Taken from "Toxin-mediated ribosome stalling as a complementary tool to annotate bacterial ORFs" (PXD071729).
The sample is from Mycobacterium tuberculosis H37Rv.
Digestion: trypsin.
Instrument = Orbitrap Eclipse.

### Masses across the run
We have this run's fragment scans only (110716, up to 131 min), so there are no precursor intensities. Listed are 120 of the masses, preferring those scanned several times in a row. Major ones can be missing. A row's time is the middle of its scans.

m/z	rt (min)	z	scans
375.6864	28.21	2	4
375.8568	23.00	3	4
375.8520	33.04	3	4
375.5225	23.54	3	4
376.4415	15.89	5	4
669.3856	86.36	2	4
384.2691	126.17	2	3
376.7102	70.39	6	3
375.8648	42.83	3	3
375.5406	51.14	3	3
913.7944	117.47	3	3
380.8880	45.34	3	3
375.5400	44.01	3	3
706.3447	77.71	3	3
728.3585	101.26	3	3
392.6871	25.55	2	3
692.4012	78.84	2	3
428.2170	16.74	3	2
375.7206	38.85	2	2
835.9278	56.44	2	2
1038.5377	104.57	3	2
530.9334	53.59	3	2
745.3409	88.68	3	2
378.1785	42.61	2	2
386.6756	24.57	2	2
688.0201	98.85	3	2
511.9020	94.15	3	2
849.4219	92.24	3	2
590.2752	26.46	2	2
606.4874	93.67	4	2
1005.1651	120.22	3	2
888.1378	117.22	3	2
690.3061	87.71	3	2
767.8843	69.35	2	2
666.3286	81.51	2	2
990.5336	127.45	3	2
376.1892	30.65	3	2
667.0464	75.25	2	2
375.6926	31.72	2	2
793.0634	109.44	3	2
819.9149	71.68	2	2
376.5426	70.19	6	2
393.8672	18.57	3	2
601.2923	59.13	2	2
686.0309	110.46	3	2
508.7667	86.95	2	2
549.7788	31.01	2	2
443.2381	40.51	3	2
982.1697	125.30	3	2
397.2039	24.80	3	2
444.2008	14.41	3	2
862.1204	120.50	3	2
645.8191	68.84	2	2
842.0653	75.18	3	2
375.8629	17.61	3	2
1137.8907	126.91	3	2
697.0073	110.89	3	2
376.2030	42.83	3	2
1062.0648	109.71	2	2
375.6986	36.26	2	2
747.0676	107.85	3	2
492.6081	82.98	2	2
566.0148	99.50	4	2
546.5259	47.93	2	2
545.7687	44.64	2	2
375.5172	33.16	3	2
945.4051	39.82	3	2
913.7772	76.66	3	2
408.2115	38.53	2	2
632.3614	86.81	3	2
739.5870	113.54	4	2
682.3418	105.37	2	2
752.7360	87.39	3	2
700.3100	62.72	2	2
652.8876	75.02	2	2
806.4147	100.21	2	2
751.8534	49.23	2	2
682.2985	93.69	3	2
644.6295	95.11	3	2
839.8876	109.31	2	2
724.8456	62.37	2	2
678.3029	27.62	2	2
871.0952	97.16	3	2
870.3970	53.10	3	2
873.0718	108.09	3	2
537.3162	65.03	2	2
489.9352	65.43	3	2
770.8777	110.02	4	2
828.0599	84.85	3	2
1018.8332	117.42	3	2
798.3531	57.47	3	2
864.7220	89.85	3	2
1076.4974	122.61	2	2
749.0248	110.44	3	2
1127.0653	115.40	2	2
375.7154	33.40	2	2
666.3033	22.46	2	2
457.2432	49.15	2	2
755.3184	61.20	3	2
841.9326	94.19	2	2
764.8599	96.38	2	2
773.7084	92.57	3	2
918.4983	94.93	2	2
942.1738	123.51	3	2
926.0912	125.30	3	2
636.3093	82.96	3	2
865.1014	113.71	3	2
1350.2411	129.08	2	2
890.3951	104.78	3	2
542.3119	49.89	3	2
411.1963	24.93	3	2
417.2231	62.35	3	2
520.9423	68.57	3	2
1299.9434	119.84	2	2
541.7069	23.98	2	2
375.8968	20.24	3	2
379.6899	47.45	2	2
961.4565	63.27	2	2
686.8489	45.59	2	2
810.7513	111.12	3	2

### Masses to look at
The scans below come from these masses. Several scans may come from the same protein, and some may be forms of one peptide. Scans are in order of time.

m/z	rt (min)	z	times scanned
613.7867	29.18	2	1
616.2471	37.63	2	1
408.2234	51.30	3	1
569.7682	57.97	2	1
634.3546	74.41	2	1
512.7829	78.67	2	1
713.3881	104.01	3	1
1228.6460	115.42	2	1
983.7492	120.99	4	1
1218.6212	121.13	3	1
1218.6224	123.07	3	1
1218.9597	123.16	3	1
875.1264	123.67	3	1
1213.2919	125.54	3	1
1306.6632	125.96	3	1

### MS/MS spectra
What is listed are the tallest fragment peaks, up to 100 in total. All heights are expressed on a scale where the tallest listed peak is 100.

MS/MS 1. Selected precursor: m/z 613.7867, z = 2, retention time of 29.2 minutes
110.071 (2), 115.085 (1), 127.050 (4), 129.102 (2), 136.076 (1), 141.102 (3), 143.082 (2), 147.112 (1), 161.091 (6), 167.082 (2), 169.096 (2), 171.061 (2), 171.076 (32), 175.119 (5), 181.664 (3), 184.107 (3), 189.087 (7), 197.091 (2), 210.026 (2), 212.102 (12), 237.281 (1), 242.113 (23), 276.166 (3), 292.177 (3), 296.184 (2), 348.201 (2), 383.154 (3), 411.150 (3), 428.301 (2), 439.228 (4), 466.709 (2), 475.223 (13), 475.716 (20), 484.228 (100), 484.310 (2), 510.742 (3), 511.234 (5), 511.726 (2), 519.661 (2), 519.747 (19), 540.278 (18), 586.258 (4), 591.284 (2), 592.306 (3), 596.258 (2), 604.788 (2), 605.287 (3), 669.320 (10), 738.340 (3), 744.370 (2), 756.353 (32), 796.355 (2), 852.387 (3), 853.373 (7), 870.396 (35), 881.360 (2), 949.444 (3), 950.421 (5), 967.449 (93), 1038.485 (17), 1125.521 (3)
Fragment assignments: 136.076: imm. Y | 141.102: AP-CO internal | 161.091: a2 | 169.096: AP internal | 171.076: b2-H2O | 175.119: y1 | 184.107: PN-CO internal | 189.087: b2 | 212.102: PN internal | 242.113: b3-H2O | 276.166: y2 | 439.228: y3 | 475.223: y8-H2O++ | 475.716: y8-NH3++ | 484.228: y8++ | 510.742: y9-H2O++ | 511.234: y9-NH3++ | 519.747: y9++ | 540.278: y4 | 669.320: y5 | 738.340: y6-H2O | 756.353: y6 | 852.387: y7-H2O | 853.373: y7-NH3 | 870.396: y7 | 949.444: y8-H2O | 950.421: y8-NH3 | 967.449: y8 | 1038.485: y9 | 1125.521: y10
Best hit: TSAPNSETYTR
Chance of being right: 99%
From: Probable peptidoglycan biosynthesis protein MviN (mviN, P9WJK3)

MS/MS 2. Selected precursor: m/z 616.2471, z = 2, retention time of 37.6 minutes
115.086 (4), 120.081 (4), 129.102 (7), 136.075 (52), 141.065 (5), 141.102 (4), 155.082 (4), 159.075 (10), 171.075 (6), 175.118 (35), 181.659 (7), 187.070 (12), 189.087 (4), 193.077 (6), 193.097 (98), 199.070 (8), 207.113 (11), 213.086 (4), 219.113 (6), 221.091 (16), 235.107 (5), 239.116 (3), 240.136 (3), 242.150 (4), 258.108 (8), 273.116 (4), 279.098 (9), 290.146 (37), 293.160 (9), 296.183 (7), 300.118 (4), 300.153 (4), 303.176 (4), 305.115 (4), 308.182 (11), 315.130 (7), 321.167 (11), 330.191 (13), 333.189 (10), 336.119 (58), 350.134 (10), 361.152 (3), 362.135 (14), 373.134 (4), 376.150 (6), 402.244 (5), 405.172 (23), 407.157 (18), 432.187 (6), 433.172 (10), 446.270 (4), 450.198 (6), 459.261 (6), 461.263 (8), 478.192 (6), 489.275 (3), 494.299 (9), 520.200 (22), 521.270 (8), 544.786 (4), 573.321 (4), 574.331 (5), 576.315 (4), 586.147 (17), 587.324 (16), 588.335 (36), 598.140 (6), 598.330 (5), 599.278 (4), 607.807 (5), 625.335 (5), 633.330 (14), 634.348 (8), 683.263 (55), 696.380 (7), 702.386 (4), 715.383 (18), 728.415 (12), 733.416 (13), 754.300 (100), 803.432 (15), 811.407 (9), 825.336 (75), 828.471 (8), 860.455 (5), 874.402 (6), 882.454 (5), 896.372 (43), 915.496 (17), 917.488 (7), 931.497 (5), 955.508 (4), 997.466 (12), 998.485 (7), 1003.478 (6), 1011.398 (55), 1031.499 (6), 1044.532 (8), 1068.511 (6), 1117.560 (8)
Fragment assignments: 136.075: imm. Y | 159.075: DA-CO internal | 175.118: y1 | 187.070: DA internal | 193.097: a2 | 207.113: AY-CO internal | 221.091: b2 | 235.107: AY internal | 258.108: DAA internal | 273.116: y2-NH3 | 279.098: YD internal | 290.146: y2 | 336.119: b3 | 350.134: YDA internal | 405.172: y3 | 407.157: b4 | 450.198: a5 | 478.192: b5 | 520.200: y4 | 683.263: y5 | 754.300: y6 | 825.336: y7 | 896.372: y8 | 1011.398: y9
Best hit: GYDAAAYDDDR
Chance of being right: 99%
From: Possible conserved transmembrane alanine and glycine rich protein (Rv2721c, I6XF52)

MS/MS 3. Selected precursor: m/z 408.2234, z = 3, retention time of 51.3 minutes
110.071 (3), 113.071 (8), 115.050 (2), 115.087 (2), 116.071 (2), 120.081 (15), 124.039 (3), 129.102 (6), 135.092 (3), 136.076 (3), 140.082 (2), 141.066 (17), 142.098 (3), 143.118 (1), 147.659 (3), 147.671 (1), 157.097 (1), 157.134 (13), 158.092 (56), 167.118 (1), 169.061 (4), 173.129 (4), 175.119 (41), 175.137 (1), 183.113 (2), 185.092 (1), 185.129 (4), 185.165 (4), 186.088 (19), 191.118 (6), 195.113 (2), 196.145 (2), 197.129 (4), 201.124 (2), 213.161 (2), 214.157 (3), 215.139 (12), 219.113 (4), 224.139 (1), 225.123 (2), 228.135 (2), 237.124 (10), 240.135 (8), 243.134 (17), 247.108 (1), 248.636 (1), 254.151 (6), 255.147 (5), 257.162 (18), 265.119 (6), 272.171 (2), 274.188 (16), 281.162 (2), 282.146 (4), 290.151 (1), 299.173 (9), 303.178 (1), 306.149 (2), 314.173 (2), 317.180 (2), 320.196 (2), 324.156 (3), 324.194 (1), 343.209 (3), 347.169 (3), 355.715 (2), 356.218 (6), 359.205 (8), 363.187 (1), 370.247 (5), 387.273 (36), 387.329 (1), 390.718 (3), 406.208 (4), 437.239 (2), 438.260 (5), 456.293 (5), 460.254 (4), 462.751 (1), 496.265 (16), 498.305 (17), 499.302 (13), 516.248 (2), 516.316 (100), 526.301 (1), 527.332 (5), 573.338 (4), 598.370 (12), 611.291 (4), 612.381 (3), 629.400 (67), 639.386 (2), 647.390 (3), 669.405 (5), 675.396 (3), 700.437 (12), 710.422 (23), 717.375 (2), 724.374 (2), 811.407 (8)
Fragment assignments: 110.071: imm. H | 158.092: y1-NH3 | 175.119: y1 | 228.135: b3 | 248.636: y4++ | 281.162: b4-H2O | 299.173: b4 | 306.149: y5++ | 359.205: y3 | 406.208: y7++ | 462.751: y8++ | 496.265: y4 | 611.291: y5 | 724.374: y6 | 811.407: y7
Best hit: AGVALSIDHPSR
Chance of being right: 98%
From: Probable peptidoglycan biosynthesis protein MviN (mviN, P9WJK3)
Probably co-isolated: NAIEIVR, charge 2, m/z 407.74; its peaks: 186.088: b2 | 274.188: y2 | 387.273: y3 | 516.316: y4 | 629.400: y5 | 700.437: y6

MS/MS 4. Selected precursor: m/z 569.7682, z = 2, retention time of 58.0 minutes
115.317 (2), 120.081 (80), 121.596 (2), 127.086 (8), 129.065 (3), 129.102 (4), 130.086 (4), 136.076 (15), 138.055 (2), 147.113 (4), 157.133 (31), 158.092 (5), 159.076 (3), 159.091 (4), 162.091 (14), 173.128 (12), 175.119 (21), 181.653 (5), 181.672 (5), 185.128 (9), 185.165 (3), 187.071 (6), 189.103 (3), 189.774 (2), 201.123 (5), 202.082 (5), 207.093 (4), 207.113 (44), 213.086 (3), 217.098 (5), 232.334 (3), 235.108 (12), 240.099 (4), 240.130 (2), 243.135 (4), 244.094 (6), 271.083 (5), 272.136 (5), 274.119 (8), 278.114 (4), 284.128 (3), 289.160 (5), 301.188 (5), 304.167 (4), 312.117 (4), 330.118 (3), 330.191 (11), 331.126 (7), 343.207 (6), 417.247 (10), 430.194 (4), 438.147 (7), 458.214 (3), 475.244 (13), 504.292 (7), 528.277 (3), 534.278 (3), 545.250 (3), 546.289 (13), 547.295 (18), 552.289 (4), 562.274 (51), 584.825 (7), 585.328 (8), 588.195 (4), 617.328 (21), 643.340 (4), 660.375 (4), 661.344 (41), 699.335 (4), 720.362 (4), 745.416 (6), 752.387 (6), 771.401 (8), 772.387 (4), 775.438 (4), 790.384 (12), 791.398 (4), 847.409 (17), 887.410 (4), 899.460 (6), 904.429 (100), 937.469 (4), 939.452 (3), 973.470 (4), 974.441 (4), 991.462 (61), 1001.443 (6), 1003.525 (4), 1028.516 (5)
Fragment assignments: 120.081: imm. F | 158.092: y1-NH3 | 159.076: GE-CO internal | 159.091: imm. W | 175.119: y1 | 187.071: GE internal | 202.082: SGG internal | 207.113: a2 | 217.098: b2-H2O | 235.108: b2 | 244.094: GGE internal | 272.136: y2-NH3 | 274.119: b3-H2O | 289.160: y2 | 331.126: SGGE internal | 458.214: y3-NH3 | 475.244: y3 | 545.250: y4-NH3 | 562.274: y4 | 643.340: y5-H2O | 661.344: y5 | 790.384: y6 | 847.409: y7 | 887.410: y8-NH3 | 904.429: y8 | 974.441: y9-NH3 | 991.462: y9
Best hit: FSGGEVSWNR
Chance of being right: 99%
From: Possible conserved transmembrane alanine and glycine rich protein (Rv2721c, I6XF52)

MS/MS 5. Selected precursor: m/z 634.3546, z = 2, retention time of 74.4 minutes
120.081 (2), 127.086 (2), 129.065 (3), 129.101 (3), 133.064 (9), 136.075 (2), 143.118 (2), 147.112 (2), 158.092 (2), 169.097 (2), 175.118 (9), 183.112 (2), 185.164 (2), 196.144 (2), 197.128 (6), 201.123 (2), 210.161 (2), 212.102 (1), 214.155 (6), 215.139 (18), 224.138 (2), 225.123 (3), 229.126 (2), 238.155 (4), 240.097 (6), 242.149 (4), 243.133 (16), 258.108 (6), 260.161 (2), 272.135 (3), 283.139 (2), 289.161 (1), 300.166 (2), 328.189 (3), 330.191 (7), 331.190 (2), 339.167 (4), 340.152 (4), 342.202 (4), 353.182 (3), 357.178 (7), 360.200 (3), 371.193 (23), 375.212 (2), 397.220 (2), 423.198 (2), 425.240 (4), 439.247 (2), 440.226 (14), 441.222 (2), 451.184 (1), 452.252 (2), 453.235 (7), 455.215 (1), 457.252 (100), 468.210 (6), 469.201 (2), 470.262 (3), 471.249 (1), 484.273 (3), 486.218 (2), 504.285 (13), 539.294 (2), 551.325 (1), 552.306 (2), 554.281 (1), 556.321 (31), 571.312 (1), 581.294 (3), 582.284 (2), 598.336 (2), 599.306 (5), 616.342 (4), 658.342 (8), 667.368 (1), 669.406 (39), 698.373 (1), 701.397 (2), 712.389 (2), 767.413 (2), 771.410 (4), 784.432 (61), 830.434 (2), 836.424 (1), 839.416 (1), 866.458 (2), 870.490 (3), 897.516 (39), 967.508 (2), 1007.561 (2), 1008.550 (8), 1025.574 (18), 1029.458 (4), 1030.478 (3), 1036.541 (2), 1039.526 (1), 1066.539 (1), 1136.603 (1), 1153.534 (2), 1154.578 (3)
Fragment assignments: 158.092: y1-NH3 | 169.097: PA internal | 175.118: y1 | 197.128: VP internal | 214.155: QL-CO internal | 215.139: a2 | 225.123: b2-H2O | 240.097: EQ-H2O internal | 242.149: QL internal | 243.133: b2 | 258.108: EQ internal | 272.135: y2-NH3 | 283.139: PAN internal | 289.161: y2 | 328.189: DLV internal | 342.202: LDL internal | 353.182: b3-H2O | 357.178: QLD internal | 360.200: y3 | 371.193: b3 | 425.240: DLVP internal | 440.226: y4-NH3 | 457.252: y4 | 470.262: QLDL internal | 484.273: b4 | 486.218: EQLD internal | 504.285: y9-H2O++ | 539.294: y5-NH3 | 556.321: y5 | 571.312: a5 | 581.294: b5-H2O | 599.306: b5 | 669.406: y6 | 712.389: b6 | 784.432: y7 | 897.516: y8 | 1007.561: y9-H2O | 1008.550: y9-NH3 | 1025.574: y9 | 1136.603: y10-H2O
Best hit: LEQLDLVPANR
Chance of being right: 99%
From: Malonyl CoA-acyl carrier protein transacylase (fabD, P9WNG5)

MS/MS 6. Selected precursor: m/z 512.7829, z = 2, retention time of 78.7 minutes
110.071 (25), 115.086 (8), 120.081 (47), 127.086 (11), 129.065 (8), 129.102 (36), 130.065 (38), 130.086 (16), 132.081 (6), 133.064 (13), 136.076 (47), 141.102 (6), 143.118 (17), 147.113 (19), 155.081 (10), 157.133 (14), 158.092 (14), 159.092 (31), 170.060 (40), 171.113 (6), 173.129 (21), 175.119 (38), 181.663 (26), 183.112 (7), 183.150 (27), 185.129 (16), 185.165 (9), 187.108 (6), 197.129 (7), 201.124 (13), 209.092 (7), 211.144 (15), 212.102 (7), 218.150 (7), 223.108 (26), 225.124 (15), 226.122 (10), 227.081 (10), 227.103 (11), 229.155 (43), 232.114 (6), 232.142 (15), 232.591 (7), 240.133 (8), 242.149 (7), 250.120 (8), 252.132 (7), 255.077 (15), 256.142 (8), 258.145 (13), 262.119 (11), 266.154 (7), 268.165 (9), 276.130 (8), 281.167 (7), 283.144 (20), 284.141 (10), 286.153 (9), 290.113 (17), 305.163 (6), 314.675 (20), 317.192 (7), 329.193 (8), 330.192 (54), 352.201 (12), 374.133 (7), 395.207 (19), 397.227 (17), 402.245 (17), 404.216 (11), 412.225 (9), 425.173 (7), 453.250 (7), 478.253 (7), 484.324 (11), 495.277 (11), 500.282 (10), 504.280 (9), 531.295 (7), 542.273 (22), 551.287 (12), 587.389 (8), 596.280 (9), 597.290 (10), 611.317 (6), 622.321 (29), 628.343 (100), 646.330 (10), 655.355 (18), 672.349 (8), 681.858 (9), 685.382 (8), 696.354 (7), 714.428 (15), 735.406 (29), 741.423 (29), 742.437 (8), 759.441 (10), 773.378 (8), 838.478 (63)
Fragment assignments: 158.092: y1-NH3 | 159.092: imm. W | 175.119: y1 | 256.142: a2 | 284.141: b2 | 314.675: y6++ | 397.227: b3 | 402.245: y4 | 531.295: y5 | 611.317: y6-NH3 | 628.343: y6 | 741.423: y7 | 838.478: y8
Best hit: WPLPEAGVR
Chance of being right: 99%
From: Probable peptidoglycan biosynthesis protein MviN (mviN, P9WJK3)

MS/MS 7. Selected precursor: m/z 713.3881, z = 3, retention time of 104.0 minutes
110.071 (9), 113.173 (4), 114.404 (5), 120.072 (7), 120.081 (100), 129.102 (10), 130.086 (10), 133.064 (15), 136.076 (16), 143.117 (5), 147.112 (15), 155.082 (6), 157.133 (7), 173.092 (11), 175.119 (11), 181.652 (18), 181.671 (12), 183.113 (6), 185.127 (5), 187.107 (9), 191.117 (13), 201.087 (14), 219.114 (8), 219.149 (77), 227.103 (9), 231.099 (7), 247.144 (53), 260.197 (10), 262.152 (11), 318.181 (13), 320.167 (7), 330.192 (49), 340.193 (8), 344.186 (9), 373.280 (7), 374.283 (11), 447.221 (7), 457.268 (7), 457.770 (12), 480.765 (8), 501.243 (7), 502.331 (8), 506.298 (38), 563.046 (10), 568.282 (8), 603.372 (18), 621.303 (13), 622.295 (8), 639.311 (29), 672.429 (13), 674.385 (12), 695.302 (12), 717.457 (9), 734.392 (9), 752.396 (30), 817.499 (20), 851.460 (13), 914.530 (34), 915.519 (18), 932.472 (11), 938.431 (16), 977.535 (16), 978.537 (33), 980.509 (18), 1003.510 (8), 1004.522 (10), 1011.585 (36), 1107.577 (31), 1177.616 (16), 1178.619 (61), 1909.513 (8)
Fragment assignments: 110.071: imm. H | 120.081: imm. F | 129.102: y1-H2O | 130.086: y1-NH3 | 147.112: y1 | 457.770: y10++ | 506.298: y11++ | 568.282: b5 | 621.303: b6-H2O | 639.311: b6 | 734.392: b7-H2O | 752.396: b7 | 851.460: b8 | 914.530: y10 | 980.509: b9 | 1011.585: y11
Best hit: EHTVTAIVEFPPAGTLSGIAK
Chance of being right: 90%
From: Malonyl CoA-acyl carrier protein transacylase (fabD, P9WNG5)
Probably co-isolated: VFAEC[Carbamidomethyl]TITELLK, charge 2, m/z 712.38; its peaks: 247.144: b2 | 260.197: y2 | 318.181: b3 | 373.280: y3 | 603.372: y5 | 817.499: y7 | 977.535: y8 | 1177.616: y10

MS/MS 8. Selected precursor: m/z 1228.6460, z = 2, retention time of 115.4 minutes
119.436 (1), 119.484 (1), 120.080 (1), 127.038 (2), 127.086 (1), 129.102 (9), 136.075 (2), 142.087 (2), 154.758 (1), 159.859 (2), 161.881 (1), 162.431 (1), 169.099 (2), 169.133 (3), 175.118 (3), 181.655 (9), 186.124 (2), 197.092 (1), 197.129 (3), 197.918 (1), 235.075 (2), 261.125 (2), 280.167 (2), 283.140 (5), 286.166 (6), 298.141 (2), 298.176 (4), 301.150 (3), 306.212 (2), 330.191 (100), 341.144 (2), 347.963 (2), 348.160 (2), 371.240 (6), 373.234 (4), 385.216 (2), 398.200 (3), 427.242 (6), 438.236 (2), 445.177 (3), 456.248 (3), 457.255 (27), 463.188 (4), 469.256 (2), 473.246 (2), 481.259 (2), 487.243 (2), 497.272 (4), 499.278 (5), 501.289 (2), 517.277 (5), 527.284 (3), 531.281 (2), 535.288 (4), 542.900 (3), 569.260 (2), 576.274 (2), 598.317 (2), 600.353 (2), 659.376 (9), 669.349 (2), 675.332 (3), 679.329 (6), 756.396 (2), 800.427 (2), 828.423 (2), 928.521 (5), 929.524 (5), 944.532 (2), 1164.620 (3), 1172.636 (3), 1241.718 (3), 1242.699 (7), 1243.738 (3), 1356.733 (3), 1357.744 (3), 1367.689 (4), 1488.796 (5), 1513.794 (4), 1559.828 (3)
Fragment assignments: 175.118: y1 | 283.140: b3-H2O | 301.150: b3 | 371.240: y3 | 398.200: b4 | 497.272: b5 | 598.317: b6 | 928.521: y8 | 929.524: y8 13C | 1241.718: y11 | 1356.733: y12 | 1357.744: y12 13C
Best hit: DGKPVTSAAAAMDTLVSQLTQPVR
Chance of being right: 90%
From: Malonyl CoA-acyl carrier protein transacylase (fabD, P9WNG5)

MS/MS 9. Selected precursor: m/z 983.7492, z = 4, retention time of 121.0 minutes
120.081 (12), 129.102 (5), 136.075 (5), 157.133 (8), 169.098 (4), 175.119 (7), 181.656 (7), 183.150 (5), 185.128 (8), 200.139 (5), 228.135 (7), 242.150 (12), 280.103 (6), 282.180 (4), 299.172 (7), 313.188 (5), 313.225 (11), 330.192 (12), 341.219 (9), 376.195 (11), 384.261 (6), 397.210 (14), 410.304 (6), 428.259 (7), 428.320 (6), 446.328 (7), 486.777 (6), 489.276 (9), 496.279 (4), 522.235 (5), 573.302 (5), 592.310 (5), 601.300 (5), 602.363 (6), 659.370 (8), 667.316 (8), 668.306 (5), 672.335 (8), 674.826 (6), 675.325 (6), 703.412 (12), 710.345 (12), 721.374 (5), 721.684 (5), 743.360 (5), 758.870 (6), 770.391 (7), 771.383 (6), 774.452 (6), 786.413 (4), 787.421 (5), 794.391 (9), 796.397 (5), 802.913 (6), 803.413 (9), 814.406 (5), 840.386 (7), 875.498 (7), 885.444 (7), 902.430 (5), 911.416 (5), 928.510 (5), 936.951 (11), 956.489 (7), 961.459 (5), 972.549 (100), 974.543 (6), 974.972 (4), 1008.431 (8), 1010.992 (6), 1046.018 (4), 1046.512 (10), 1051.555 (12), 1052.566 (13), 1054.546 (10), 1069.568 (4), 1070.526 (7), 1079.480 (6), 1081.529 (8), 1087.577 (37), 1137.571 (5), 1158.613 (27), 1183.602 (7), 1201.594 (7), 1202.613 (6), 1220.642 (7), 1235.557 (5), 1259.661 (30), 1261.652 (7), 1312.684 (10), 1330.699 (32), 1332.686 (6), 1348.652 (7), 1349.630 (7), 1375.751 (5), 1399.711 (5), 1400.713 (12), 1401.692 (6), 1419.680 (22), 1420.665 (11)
Fragment assignments: 120.081: imm. F | 157.133: a2 | 169.098: AP internal | 175.119: y1 | 185.128: b2 | 200.139: NI-CO internal | 228.135: NI internal | 242.150: b3 | 282.180: PAL internal | 299.172: ANI internal | 313.225: a4 | 341.219: b4 | 376.195: y3 | 397.210: PALD internal | 486.777: y9++ | 489.276: y4 | 592.310: b12-H2O++ | 601.300: b12++ | 602.363: y5 | 674.826: b13++ | 675.325: b13++ 13C | 703.412: y6 | 710.345: b14++ | 758.870: b15++ | 774.452: y7 | 794.391: b16++ | 875.498: y8 | 936.951: b19++ | 972.549: y9 | 1046.018: b21++ | 1046.512: b21++ 13C | 1054.546: b11 | 1069.568: y10-H2O | 1081.529: b22++ | 1087.577: y10 | 1158.613: y11 | 1183.602: b12-H2O | 1201.594: b12 | 1259.661: y12 | 1312.684: y13-H2O | 1330.699: y13 | 1348.652: b13 | 1419.680: b14
Best hit: ALGVAGAFHTEFM[Oxidation]APALDGFAAAAANIATADPTATLLSNR
Chance of being right: 99%
From: Malonyl CoA-acyl carrier protein transacylase (fabD, P9WNG5)

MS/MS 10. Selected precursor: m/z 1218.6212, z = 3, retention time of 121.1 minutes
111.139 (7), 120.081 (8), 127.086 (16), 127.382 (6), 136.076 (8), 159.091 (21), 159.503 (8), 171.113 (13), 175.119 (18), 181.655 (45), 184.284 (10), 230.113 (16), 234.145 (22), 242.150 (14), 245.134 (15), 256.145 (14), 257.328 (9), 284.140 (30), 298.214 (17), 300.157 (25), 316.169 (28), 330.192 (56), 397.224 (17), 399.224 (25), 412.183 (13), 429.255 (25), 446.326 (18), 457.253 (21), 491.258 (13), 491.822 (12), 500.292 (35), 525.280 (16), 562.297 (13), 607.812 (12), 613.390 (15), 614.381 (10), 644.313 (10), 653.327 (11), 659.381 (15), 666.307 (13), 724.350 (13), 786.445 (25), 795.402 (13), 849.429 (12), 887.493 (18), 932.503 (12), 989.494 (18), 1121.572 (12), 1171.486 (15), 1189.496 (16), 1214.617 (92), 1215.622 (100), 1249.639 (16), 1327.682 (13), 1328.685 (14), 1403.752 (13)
Fragment assignments: 159.091: imm. W | 234.145: y2 | 245.134: b2 | 298.214: IAL internal | 316.169: b3 | 397.224: PWL internal | 412.183: PGAAD internal | 429.255: b4 | 491.258: y4 | 525.280: PWLQ internal | 562.297: y5 | 607.812: y12++ | 989.494: y9 | 1214.617: y12 | 1215.622: y12 13C | 1327.682: y13 | 1328.685: y13 13C
Best hit: MIALLAPGQGSQTEGM[Oxidation]LSPWLQLPGAADQIAAWSK with an M+1 precursor
Chance of being right: 70%
Not ruled out: MIALLAPGQGSQTEGMLSPW[Oxidation]LQLPGAADQIAAWSK with an M+1 precursor, 10%; another sequence or form, 20%
Same sequence; the site is what is uncertain.
From: Malonyl CoA-acyl carrier protein transacylase (fabD, P9WNG5), if the peptide is right

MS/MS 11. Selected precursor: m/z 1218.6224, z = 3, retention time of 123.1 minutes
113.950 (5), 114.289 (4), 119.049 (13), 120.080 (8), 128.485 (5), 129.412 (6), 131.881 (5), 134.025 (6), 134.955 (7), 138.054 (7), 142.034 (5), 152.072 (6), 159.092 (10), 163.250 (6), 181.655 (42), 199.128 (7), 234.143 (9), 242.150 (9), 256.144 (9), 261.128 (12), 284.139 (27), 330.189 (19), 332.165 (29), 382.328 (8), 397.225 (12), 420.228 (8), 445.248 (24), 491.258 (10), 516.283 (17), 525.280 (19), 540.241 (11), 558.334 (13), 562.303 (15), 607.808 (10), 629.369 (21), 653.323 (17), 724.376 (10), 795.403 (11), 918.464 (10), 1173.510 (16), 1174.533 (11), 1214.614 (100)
Fragment assignments: 159.092: imm. W | 234.143: y2 | 242.150: LQ internal | 256.144: PW-CO internal | 261.128: b2 | 284.139: PW internal | 332.165: b3 | 397.225: PWL internal | 420.228: y3 | 445.248: b4 | 491.258: y4 | 525.280: PWLQ internal | 540.241: PGAADQ internal | 558.334: b5 | 562.303: y5 | 607.808: y12++ | 629.369: b6 | 918.464: y8 | 1214.614: y12
Best hit: M[Oxidation]IALLAPGQGSQTEGMLSPWLQLPGAADQIAAWSK with an M+1 precursor
Chance of being right: 90%
From: Malonyl CoA-acyl carrier protein transacylase (fabD, P9WNG5)

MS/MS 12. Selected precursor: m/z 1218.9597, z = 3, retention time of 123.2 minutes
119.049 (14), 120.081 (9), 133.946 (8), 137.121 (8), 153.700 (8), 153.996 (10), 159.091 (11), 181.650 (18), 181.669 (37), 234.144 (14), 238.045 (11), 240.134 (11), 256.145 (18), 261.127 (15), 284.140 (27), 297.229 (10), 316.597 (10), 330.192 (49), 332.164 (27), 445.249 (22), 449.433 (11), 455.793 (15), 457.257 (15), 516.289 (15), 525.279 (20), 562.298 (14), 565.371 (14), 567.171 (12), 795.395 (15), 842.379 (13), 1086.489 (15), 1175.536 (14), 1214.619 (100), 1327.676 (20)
Fragment assignments: 159.091: imm. W | 234.144: y2 | 261.127: b2 | 332.164: b3 | 445.249: b4 | 525.279: PWLQ internal | 562.298: y5 | 565.371: b6-CH4SO | 1214.619: y12
Best hit: M[Oxidation]IALLAPGQGSQTEGMLSPWLQLPGAADQIAAWSK with an M+2 precursor
Chance of being right: 60%
Not ruled out: another sequence or form, 40%
From: Malonyl CoA-acyl carrier protein transacylase (fabD, P9WNG5), if the peptide is right

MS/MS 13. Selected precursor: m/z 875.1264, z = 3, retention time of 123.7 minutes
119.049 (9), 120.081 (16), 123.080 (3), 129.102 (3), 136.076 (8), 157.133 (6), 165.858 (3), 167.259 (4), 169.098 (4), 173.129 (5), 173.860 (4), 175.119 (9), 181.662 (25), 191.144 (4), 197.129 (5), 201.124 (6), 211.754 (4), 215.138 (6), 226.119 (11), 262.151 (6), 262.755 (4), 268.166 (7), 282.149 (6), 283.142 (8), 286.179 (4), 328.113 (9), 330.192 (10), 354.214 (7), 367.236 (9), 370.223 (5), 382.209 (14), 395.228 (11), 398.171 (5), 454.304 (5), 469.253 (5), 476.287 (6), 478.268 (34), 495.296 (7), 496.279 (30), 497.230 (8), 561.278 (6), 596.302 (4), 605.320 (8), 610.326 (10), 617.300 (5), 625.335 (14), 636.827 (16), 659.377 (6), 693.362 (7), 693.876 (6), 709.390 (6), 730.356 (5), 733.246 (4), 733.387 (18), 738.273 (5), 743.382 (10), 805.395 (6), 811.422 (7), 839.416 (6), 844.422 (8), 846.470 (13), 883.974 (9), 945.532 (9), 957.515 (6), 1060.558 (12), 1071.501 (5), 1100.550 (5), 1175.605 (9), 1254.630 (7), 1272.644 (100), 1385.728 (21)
Fragment assignments: 120.081: imm. F | 173.129: LS-CO internal | 175.119: y1 | 197.129: LT-H2O internal | 201.124: LS internal | 215.138: LT internal | 226.119: PQ internal | 262.151: y2 | 268.166: ALT-H2O internal | 282.149: b3 | 283.142: PQG internal | 286.179: ALT internal | 328.113: PDD internal | 367.236: a4 | 382.209: PQGV internal | 395.228: b4 | 476.287: y4 | 478.268: b5-H2O | 495.296: PQGVL internal | 496.279: b5 | 605.320: y5 | 625.335: b6-H2O | 636.827: y11++ | 693.362: y12++ | 733.387: y6 | 839.416: b8-H2O | 846.470: y7 | 883.974: y16++ | 945.532: y8 | 1060.558: y9 | 1175.605: y10 | 1254.630: y11-H2O | 1272.644: y11 | 1385.728: y12
Best hit: [Gln->pyro-Glu]-QVALTFVDPQGVLPDDVLQETLSR
Chance of being right: 99%
From: Probable peptidoglycan biosynthesis protein MviN (mviN, P9WJK3)

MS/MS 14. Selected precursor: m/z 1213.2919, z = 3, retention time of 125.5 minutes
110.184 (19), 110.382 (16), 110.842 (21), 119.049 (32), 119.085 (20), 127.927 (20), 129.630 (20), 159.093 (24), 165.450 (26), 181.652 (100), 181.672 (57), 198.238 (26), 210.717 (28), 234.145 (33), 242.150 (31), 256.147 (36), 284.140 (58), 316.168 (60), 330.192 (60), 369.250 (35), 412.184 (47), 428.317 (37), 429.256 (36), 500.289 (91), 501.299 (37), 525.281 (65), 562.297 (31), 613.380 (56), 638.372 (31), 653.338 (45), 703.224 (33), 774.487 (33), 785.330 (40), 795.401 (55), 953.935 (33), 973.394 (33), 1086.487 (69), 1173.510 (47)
Fragment assignments: 159.093: imm. W | 234.145: y2 | 316.168: b3 | 429.256: b4 | 562.297: y5
Best hit: MIALLAPGQGSQTEGMLSPWLQLPGAADQIAAWSK with an M+1 precursor
Chance of being right: 60%
Not ruled out: another sequence or form, 40%
From: Malonyl CoA-acyl carrier protein transacylase (fabD, P9WNG5), if the peptide is right

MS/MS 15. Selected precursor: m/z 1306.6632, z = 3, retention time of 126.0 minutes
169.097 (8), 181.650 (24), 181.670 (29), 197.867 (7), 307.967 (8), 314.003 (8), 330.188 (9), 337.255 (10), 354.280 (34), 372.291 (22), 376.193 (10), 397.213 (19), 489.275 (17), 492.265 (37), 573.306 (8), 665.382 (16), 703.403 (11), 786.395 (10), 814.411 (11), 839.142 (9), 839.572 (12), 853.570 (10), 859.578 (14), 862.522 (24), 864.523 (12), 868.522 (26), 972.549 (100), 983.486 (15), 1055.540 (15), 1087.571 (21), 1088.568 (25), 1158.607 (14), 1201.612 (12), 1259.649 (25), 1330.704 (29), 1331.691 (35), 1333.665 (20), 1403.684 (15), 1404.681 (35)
Fragment assignments: 376.193: y3 | 489.275: y4 | 703.403: y6 | 786.395: b16++ | 972.549: y9 | 1087.571: y10 | 1088.568: y10 13C | 1158.607: y11 | 1201.612: b12 | 1259.649: y12 | 1330.704: y13 | 1403.684: b14 | 1404.681: b14 13C
Best hit: ALGVAGAFHTEFMAPALDGFAAAAANIATADPTATLLSNR with an M+2 precursor
Chance of being right: 90%
From: Malonyl CoA-acyl carrier protein transacylase (fabD, P9WNG5)

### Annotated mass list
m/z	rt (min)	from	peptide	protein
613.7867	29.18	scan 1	TSAPNSETYTR	mviN
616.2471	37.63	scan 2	GYDAAAYDDDR	Possible conserved transmembrane alanine and glycine rich protein (I6XF52)
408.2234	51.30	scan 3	AGVALSIDHPSR	mviN
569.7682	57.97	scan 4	FSGGEVSWNR	Possible conserved transmembrane alanine and glycine rich protein (I6XF52)
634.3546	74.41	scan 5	LEQLDLVPANR	fabD
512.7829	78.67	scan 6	WPLPEAGVR	mviN
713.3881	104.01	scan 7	EHTVTAIVEFPPAGTLSGIAK	fabD
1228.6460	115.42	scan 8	DGKPVTSAAAAMDTLVSQLTQPVR	fabD
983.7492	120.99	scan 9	ALGVAGAFHTEFM[Oxidation]APALDGFAAAAANIATADPTATLLSNR	fabD
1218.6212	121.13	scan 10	MIALLAPGQGSQTEGM[Oxidation]LSPWLQLPGAADQIAAWSK with an M+1 precursor (uncertain)	fabD, if the peptide is right
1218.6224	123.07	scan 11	M[Oxidation]IALLAPGQGSQTEGMLSPWLQLPGAADQIAAWSK with an M+1 precursor	fabD
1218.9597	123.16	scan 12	M[Oxidation]IALLAPGQGSQTEGMLSPWLQLPGAADQIAAWSK with an M+2 precursor (uncertain)	fabD, if the peptide is right
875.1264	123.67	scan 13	[Gln->pyro-Glu]-QVALTFVDPQGVLPDDVLQETLSR	mviN
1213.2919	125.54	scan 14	MIALLAPGQGSQTEGMLSPWLQLPGAADQIAAWSK with an M+1 precursor (uncertain)	fabD, if the peptide is right
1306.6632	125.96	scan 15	ALGVAGAFHTEFMAPALDGFAAAAANIATADPTATLLSNR with an M+2 precursor	fabD

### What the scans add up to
- Scans 1, 3, 6 and 13: 4 peptides of Probable peptidoglycan biosynthesis protein MviN (mviN, P9WJK3). These scans cover residues 735-758, 825-836, 877-885 and 964-974 of its 1184 residues.
- Scans 2 and 4: 2 peptides of Possible conserved transmembrane alanine and glycine rich protein (Rv2721c, I6XF52). These scans cover residues 188-197 and 451-461 of its 699 residues.
- Scans 5, 7, 8, 9, 11 and 15: 5 peptides of Malonyl CoA-acyl carrier protein transacylase (fabD, P9WNG5). These scans cover residues 1-35, 146-156, 186-249 and 259-279 of its 302 residues. Scans 10, 12 and 14 may belong here too.